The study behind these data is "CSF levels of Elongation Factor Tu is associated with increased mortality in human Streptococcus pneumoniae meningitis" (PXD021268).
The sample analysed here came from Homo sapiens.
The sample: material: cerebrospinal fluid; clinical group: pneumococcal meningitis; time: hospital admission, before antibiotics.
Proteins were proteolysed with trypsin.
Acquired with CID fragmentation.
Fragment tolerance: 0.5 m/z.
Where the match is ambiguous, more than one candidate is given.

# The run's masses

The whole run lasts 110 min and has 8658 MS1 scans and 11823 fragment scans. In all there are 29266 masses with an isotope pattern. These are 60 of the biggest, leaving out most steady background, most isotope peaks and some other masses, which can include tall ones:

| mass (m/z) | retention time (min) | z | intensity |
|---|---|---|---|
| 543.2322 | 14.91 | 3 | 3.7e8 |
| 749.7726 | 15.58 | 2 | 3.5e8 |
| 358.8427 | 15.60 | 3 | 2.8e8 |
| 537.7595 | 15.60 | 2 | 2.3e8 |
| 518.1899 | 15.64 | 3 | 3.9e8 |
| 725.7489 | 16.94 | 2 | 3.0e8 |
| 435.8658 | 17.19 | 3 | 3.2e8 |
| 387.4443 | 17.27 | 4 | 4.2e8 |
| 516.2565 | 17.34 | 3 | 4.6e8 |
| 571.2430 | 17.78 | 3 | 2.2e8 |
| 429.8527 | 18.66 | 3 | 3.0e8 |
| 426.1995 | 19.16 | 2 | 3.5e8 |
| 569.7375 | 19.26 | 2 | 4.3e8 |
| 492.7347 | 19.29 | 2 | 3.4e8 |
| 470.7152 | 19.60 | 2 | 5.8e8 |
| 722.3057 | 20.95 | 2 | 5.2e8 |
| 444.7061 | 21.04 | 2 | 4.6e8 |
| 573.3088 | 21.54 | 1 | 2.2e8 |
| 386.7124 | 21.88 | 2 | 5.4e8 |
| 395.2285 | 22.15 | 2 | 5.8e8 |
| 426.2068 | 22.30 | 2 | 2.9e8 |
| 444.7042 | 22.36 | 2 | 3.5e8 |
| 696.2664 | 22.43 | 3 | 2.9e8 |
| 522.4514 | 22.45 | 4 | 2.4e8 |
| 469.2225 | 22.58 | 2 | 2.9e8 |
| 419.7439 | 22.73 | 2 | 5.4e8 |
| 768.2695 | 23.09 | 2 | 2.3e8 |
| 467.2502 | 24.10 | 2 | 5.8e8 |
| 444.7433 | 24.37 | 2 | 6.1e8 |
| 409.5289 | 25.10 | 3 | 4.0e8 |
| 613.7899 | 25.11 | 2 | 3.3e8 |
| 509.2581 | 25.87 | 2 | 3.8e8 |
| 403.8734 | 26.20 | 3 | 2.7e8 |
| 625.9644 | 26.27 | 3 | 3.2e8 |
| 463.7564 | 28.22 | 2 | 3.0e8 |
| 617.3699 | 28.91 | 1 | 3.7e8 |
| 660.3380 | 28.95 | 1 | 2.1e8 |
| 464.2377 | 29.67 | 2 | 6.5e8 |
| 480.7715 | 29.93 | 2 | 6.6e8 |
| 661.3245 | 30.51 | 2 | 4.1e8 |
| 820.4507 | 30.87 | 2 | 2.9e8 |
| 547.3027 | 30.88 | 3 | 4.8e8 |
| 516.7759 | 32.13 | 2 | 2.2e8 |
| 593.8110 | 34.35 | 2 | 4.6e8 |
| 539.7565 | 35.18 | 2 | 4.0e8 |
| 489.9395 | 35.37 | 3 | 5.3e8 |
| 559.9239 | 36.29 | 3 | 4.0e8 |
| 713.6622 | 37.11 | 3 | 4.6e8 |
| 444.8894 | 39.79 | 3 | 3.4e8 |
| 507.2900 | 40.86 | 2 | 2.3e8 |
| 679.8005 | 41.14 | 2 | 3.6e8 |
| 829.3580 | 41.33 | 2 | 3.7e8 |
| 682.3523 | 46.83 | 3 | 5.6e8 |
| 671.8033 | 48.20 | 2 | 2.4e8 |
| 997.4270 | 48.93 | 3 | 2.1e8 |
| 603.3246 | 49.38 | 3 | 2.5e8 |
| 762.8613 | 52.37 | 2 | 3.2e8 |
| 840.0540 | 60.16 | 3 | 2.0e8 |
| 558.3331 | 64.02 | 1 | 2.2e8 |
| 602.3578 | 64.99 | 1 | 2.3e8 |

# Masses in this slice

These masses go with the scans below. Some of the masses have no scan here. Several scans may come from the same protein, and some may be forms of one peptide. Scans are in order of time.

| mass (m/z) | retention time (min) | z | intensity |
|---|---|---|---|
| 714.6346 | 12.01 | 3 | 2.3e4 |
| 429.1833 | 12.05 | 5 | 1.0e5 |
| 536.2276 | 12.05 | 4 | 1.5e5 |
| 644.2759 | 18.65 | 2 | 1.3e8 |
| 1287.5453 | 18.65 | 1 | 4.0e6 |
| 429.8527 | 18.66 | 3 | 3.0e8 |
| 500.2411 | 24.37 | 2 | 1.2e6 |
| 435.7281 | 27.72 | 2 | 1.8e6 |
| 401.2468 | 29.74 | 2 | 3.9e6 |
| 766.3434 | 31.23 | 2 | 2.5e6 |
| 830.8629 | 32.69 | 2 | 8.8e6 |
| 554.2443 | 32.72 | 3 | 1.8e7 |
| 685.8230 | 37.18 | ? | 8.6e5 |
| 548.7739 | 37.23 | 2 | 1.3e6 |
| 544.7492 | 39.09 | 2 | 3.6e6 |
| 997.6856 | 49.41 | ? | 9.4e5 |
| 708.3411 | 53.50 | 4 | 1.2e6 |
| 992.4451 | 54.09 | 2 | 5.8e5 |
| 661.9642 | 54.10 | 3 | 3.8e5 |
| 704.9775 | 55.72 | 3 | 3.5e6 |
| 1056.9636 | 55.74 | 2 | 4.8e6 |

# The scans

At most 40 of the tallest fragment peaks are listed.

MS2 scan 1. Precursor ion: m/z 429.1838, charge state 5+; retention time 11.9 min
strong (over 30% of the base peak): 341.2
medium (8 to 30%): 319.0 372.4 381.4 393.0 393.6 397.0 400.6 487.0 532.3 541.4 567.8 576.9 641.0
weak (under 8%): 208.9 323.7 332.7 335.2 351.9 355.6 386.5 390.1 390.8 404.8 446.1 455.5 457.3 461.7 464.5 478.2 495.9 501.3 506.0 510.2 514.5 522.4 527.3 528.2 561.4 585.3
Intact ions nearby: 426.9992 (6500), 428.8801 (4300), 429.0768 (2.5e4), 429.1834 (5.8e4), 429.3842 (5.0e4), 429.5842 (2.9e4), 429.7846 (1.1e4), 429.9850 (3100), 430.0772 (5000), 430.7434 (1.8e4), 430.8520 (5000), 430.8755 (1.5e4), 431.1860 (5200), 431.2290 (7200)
Interpreted peaks:
y4: 527.3
y6 2+: 381.4
b9 2+: 541.4
b10 2+: 576.9
b11 2+: 641.0
b9-H2O 2+: 532.3
b10-H2O 2+: 567.8
Potential peptides:
* SGHTC[Carbamidomethyl]QHWSAQTPHTHNR (0.85)
* something else (0.15)
From: Plasminogen (PLG, P00747)

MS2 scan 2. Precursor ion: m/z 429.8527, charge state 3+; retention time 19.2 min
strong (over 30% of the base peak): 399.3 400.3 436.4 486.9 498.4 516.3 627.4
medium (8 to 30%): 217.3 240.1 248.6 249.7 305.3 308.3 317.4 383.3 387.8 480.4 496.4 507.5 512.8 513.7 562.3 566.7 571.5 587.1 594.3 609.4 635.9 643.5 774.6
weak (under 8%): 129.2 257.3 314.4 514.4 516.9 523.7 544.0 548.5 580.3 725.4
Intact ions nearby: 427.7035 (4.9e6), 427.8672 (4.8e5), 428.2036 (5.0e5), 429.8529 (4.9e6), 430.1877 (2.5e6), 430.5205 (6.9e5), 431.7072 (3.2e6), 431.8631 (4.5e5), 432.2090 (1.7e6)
Interpreted peaks:
y4: 498.4
y9 2+: 587.1
b4 2+: 257.3
b5: 627.4
b5 2+: 314.4
b9 2+: 571.5
y1-H2O: 129.2
b5-H2O: 609.4
b5-H2O 2+: 305.3
b9-H2O 2+: 562.3
Potential peptides:
* DFSYNYFGFK (0.90)
From: Ribonucleoside-diphosphate reductase large subunit (RRM1, P23921)

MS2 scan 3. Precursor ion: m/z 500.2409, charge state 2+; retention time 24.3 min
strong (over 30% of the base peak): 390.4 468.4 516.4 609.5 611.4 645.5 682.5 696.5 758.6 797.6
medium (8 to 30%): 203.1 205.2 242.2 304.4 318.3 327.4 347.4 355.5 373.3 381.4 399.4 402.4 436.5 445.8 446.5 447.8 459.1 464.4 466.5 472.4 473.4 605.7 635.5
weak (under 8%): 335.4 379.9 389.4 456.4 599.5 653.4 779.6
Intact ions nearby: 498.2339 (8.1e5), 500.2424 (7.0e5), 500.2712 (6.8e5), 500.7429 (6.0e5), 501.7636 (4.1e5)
Interpreted peaks:
y3: 347.4
y4: 446.5
y5: 609.5
y6: 696.5
y7: 797.6
y7 2+: 399.4
b2: 203.1
b3: 304.4
b6: 653.4
y2-H2O: 242.2
y7-H2O: 779.6
b4-H2O: 373.3
b6-H2O: 635.5
Potential peptides:
* SDTSYVSLK (0.99)
From: C-reactive protein (CRP, P02741)

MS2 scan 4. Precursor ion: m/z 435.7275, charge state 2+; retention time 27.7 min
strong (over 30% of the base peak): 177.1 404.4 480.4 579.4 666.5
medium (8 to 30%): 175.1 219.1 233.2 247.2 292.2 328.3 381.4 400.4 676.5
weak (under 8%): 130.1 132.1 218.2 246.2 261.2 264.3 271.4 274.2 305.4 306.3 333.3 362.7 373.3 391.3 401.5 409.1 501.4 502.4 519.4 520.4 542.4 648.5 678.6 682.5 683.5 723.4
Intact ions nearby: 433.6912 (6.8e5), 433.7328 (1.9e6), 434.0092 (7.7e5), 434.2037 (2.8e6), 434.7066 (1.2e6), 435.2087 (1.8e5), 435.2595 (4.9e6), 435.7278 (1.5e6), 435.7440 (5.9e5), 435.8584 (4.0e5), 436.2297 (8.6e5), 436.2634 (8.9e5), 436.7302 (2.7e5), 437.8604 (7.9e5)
Interpreted peaks:
y2: 218.2
y3: 381.4
y4: 480.4
y5: 579.4
y6: 666.5
b2: 292.2
b3: 391.3
y1-NH3: 130.1
y6-H2O: 648.5
b2-H2O: 274.2
b3-H2O: 373.3
a1: 177.1
a2: 264.3
Potential peptides:
* [Carbamidomethyl]-FSVVYAK (0.65)
* something else (0.35)
From: Alpha-2-HS-glycoprotein (AHSG, P02765), if the peptide is right

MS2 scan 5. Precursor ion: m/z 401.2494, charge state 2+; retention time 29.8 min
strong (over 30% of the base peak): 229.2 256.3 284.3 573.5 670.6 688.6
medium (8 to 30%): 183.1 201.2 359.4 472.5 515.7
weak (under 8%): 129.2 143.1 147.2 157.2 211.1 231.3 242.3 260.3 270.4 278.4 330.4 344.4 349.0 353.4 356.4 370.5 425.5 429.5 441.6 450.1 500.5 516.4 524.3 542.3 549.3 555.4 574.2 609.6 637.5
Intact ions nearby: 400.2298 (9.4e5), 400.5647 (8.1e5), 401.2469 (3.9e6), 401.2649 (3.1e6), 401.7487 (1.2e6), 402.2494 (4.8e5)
Interpreted peaks:
y1: 147.2
y2: 260.3
y3: 359.4
y4: 472.5
y5: 573.5
y6: 688.6
b2: 229.2
b3: 330.4
b5: 542.3
y1-H2O: 129.2
y2-H2O: 242.3
y5-H2O: 555.4
b2-H2O: 211.1
b4-H2O: 425.5
b5-H2O: 524.3
b6-H2O: 637.5
a2: 201.2
Potential peptides:
* LDTLVLK (0.99)
From: Leucine-rich alpha-2-glycoprotein (LRG1, P02750)

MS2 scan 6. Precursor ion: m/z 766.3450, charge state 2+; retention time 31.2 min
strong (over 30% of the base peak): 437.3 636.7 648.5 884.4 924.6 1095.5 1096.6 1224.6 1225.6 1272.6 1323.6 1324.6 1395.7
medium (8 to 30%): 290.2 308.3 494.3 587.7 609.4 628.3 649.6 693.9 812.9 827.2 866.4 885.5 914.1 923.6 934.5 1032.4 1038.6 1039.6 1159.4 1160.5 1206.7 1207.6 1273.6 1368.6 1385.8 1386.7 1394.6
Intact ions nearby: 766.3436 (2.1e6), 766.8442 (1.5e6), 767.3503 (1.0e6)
Interpreted peaks:
y5: 648.5
y7: 923.6
y8: 1038.6
y9: 1095.5
y10: 1224.6
y11: 1323.6
y12: 1394.6
b3: 308.3
b4: 437.3
b5: 494.3
b6: 609.4
b8: 884.4
b10: 1159.4
b11: 1272.6
b12: 1385.8
y10-H2O: 1206.7
b3-H2O: 290.2
b8-H2O: 866.4
b12-NH3: 1368.6
b8 isotope: 885.5
y9 isotope: 1096.6
b11 isotope: 1273.6
b12 isotope: 1386.7
Potential peptides:
* HAVEGDC[Carbamidomethyl]DFQLLK (0.99)
From: Alpha-2-HS-glycoprotein (AHSG, P02765)

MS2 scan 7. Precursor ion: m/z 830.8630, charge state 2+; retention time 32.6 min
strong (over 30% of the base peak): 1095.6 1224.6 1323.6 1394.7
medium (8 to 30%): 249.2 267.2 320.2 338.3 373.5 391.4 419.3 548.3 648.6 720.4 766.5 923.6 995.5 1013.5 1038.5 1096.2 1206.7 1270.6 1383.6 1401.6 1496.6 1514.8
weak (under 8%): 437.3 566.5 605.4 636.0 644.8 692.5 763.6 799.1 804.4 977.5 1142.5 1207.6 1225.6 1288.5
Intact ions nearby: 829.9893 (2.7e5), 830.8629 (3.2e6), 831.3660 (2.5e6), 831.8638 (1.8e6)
Relative to scan 6, this peptide measures about 129.04 Da heavier. Shared peaks include that scan's y5, y7, y8, y9, y10, y11 and y12. Moved by the same mass: that scan's b3 to 437.3 (b4 here), b4 to 566.5 (b5 here), b8 to 1013.5 (b9 here), b10 to 1288.5 (b11 here), b11 to 1401.6 (b12 here).
Interpreted peaks:
y3: 373.5
y5: 648.6
y6: 763.6
y7: 923.6
y8: 1038.5
y9: 1095.6
y10: 1224.6
y11: 1323.6
y12: 1394.7
y13 2+: 766.5
b2: 267.2
b3: 338.3
b4: 437.3
b5: 566.5
b9: 1013.5
b11: 1288.5
b11 2+: 644.8
b12: 1401.6
b13: 1514.8
y10-H2O: 1206.7
b2-H2O: 249.2
b3-H2O: 320.2
b4-H2O: 419.3
b6-H2O: 605.4
b7-H2O: 720.4
b9-H2O: 995.5
b10-H2O: 1142.5
b11-H2O: 1270.6
b12-H2O: 1383.6
b12-H2O 2+: 692.5
b13-H2O: 1496.6
b5-H2O or y9 2+: 548.3
y10 isotope: 1225.6
Potential peptides:
* EHAVEGDC[Carbamidomethyl]DFQLLK (0.99)
From: Alpha-2-HS-glycoprotein (AHSG, P02765)

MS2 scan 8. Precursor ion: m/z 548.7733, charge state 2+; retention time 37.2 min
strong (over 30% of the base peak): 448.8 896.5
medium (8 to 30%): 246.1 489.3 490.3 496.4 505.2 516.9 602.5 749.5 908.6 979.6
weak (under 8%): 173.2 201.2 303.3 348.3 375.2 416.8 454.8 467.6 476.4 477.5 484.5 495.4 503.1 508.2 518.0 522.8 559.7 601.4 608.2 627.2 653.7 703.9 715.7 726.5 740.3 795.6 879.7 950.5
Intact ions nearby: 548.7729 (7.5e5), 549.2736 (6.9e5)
Interpreted peaks:
y2: 246.1
y3: 375.2
y4: 489.3
y5: 602.5
y6: 749.5
y7: 896.5
y7 2+: 448.8
y8 2+: 505.2
b2: 201.2
b3: 348.3
b4: 495.4
b5: 608.2
b8: 950.5
y8-H2O 2+: 496.4
b4-H2O: 477.5
a2: 173.2
Potential peptides:
* SLFM[Oxidation]LNEVK (0.99)
From: Kininogen-1 (KNG1, P01042)

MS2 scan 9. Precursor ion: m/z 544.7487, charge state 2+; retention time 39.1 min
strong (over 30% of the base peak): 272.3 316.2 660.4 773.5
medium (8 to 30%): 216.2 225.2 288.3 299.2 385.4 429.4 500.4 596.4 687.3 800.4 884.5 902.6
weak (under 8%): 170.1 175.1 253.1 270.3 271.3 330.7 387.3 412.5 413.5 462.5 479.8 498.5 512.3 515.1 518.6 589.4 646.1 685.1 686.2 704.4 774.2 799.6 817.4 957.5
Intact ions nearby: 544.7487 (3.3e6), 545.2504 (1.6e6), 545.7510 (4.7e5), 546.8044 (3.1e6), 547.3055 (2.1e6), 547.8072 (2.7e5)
Interpreted peaks:
y1: 175.1
y2: 272.3
y3: 385.4
y4: 500.4
y5: 660.4
y5 2+: 330.7
y6: 773.5
y6 2+: 387.3
y7: 902.6
b2: 316.2
b3: 429.4
b4: 589.4
b5: 704.4
b6: 817.4
y7-H2O: 884.5
b2-NH3: 299.2
b5-NH3: 687.3
b6-H2O: 799.6
b6-NH3: 800.4
a2: 288.3
Potential peptides:
* WELC[Carbamidomethyl]DIPR (0.99)
From: Plasminogen (PLG, P00747)

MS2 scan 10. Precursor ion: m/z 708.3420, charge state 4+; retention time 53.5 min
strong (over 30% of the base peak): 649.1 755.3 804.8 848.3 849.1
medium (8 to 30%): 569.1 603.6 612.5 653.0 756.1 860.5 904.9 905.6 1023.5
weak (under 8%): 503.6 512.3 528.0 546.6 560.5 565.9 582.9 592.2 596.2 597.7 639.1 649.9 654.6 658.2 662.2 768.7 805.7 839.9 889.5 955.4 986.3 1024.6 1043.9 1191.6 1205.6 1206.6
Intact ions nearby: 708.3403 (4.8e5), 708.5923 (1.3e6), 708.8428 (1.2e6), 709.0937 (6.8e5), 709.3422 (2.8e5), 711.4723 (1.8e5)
Interpreted peaks: none made
Potential peptides: none found

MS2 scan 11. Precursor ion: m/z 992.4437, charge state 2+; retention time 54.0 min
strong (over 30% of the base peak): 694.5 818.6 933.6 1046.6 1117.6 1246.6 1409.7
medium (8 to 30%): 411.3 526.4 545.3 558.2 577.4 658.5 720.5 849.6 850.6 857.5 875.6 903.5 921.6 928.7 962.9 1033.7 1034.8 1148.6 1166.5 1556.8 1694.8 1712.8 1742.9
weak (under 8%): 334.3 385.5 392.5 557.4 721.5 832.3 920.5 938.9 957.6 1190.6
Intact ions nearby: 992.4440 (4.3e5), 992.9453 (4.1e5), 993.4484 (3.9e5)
Interpreted peaks:
y3: 385.5
y4: 545.3
y5: 658.5
y6: 818.6
y7: 933.6
y8: 1046.6
y9: 1117.6
y10: 1246.6
y11: 1409.7
y12: 1556.8
y14: 1742.9
y15 2+: 928.7
b10: 1166.5
b14: 1712.8
b4-NH3: 411.3
b5-H2O: 557.4
b5-NH3: 558.2
b6-H2O: 720.5
b7-NH3: 850.6
b8-H2O: 920.5
b8-NH3: 921.6
b10-H2O: 1148.6
b14-H2O: 1694.8
Potential peptides:
* QLGEFYEALDC[Carbamidomethyl]LC[Carbamidomethyl]IPR (0.99)
From: Alpha-1-acid glycoprotein 2 (ORM2, P19652)

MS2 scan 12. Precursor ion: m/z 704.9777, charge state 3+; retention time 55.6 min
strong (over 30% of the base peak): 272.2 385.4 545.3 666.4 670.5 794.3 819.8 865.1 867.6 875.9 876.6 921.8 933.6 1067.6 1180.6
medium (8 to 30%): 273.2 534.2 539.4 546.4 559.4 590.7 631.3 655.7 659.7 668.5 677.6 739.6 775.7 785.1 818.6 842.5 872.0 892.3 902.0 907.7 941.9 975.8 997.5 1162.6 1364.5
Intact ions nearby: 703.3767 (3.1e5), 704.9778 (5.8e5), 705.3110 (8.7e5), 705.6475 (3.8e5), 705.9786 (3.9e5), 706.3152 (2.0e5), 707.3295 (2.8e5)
Against scan 11, the neutral mass is about 129.04 Da heavier. Recurring here: scan 11's y3, y4, y6 and y7.
Interpreted peaks:
y2: 272.2
y3: 385.4
y4: 545.3
y6: 818.6
y7: 933.6
y9 2+: 559.4
y14 2+: 872.0
b7: 867.6
b9: 1067.6
b9 2+: 534.2
b10: 1180.6
b13 2+: 785.1
b14 2+: 865.1
b15 2+: 921.8
b5-H2O: 539.4
b10-H2O: 1162.6
y4 isotope: 546.4
Potential peptides:
* EQLGEFYEALDC[Carbamidomethyl]LC[Carbamidomethyl]IPR (0.99)
From: Alpha-1-acid glycoprotein 2 (ORM2, P19652)

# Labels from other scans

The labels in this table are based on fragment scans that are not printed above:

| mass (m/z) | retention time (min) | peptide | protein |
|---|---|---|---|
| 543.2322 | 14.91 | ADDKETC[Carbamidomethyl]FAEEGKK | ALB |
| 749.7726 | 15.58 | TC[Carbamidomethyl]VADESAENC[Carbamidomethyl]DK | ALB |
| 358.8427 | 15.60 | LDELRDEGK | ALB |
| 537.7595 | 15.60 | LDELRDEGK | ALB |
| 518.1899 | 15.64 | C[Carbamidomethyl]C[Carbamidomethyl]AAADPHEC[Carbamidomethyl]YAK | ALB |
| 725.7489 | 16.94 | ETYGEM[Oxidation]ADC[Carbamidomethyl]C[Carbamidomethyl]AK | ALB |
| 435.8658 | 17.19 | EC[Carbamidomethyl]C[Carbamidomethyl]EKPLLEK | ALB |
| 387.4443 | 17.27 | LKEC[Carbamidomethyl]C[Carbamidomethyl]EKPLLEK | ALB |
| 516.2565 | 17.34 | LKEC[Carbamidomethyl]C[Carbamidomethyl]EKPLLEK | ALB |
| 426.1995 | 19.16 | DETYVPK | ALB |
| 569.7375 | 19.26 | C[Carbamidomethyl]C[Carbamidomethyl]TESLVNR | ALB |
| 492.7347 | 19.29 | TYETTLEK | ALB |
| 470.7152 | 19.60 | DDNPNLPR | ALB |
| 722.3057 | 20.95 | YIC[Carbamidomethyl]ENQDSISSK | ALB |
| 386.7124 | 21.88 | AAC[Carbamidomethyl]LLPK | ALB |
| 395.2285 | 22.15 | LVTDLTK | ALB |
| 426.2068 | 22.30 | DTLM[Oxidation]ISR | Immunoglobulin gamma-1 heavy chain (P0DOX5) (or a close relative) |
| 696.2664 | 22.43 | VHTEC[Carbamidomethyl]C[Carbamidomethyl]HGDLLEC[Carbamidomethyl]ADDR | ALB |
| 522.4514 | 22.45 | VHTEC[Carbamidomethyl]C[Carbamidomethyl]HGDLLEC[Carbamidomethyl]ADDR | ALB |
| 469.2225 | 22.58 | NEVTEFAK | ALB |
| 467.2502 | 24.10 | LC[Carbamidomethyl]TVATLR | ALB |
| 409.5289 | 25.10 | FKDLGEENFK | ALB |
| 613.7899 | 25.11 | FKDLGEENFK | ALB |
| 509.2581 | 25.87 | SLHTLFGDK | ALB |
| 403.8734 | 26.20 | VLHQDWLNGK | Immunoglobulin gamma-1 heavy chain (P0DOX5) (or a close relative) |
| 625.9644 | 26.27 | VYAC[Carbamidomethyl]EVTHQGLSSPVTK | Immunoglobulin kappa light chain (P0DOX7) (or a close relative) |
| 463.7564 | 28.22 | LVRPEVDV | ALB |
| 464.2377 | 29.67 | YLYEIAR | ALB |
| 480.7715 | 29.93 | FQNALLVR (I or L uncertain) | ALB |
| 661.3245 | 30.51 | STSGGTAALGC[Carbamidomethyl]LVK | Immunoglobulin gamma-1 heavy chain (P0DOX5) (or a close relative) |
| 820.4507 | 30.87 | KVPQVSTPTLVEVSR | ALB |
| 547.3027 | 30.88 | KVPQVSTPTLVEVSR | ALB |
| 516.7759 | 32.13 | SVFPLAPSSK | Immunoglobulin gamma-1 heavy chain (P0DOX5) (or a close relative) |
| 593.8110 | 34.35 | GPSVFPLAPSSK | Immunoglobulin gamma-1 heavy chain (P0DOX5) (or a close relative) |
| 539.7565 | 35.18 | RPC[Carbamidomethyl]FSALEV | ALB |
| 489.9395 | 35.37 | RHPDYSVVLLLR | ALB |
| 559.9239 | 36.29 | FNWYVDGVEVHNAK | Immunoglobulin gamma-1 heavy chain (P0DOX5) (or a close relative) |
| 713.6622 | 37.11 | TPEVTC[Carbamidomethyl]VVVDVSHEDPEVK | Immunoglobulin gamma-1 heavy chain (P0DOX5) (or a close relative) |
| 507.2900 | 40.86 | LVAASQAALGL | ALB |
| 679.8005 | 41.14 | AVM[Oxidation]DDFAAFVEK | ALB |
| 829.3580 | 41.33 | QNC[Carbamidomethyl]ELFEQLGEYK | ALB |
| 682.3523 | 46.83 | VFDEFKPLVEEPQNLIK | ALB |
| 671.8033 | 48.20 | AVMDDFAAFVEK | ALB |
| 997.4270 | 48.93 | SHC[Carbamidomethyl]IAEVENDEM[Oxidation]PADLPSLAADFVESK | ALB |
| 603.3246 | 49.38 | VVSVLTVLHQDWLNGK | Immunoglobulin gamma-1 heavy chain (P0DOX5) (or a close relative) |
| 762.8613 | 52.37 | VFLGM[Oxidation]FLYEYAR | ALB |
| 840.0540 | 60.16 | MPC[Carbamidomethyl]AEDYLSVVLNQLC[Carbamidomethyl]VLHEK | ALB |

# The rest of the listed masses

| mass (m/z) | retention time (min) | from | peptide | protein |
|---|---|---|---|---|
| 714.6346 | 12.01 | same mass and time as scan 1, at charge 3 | SGHTC[Carbamidomethyl]QHWSAQTPHTHNR | PLG |
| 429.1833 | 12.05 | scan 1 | SGHTC[Carbamidomethyl]QHWSAQTPHTHNR | PLG |
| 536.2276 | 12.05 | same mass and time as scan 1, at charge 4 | SGHTC[Carbamidomethyl]QHWSAQTPHTHNR | PLG |
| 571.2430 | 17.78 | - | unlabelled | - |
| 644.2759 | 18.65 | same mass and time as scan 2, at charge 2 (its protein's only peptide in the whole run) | DFSYNYFGFK | RRM1 (rests on one peptide) |
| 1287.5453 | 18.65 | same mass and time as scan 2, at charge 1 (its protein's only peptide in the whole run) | DFSYNYFGFK | RRM1 (rests on one peptide) |
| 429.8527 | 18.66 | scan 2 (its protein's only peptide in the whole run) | DFSYNYFGFK | RRM1 (rests on one peptide) |
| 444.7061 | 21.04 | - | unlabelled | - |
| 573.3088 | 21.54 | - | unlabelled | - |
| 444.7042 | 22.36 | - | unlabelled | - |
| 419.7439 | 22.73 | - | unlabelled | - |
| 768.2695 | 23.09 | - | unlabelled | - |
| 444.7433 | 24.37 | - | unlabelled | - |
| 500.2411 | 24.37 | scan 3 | SDTSYVSLK | CRP |
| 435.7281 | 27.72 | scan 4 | [Carbamidomethyl]-FSVVYAK (uncertain) | AHSG, if the peptide is right |
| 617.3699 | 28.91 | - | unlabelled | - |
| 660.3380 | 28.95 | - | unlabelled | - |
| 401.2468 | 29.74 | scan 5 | LDTLVLK | LRG1 |
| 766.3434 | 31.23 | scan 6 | HAVEGDC[Carbamidomethyl]DFQLLK | AHSG |
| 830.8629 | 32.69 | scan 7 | EHAVEGDC[Carbamidomethyl]DFQLLK | AHSG |
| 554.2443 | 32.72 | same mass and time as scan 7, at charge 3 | EHAVEGDC[Carbamidomethyl]DFQLLK | AHSG |
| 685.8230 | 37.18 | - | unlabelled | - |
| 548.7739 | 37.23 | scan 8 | SLFM[Oxidation]LNEVK | KNG1 |
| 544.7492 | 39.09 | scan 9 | WELC[Carbamidomethyl]DIPR | PLG |
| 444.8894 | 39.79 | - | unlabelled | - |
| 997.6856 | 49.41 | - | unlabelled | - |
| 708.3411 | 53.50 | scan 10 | unlabelled | - |
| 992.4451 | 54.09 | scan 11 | QLGEFYEALDC[Carbamidomethyl]LC[Carbamidomethyl]IPR | ORM2 |
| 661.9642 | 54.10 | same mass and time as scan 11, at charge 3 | QLGEFYEALDC[Carbamidomethyl]LC[Carbamidomethyl]IPR | ORM2 |
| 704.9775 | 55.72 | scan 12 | EQLGEFYEALDC[Carbamidomethyl]LC[Carbamidomethyl]IPR | ORM2 |
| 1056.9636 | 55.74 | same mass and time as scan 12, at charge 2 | EQLGEFYEALDC[Carbamidomethyl]LC[Carbamidomethyl]IPR | ORM2 |
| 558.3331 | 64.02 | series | likely an ethoxylated polymer, one of a series with steps of C2H4O | - |
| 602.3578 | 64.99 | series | likely an ethoxylated polymer, one of a series with steps of C2H4O | - |

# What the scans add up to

- Scans 1 and 9: 2 peptides of Plasminogen (PLG, P00747). These scans cover residues 254-261 and 292-309 of its 810 residues.
- Scans 6 and 7: 2 peptides of Alpha-2-HS-glycoprotein (AHSG, P02765). These scans cover residues 107-120 of its 367 residues. Scan 4 may belong here too.
- Scans 11 and 12: 2 peptides of Alpha-1-acid glycoprotein 2 (ORM2, P19652). These scans cover residues 154-170 of its 201 residues.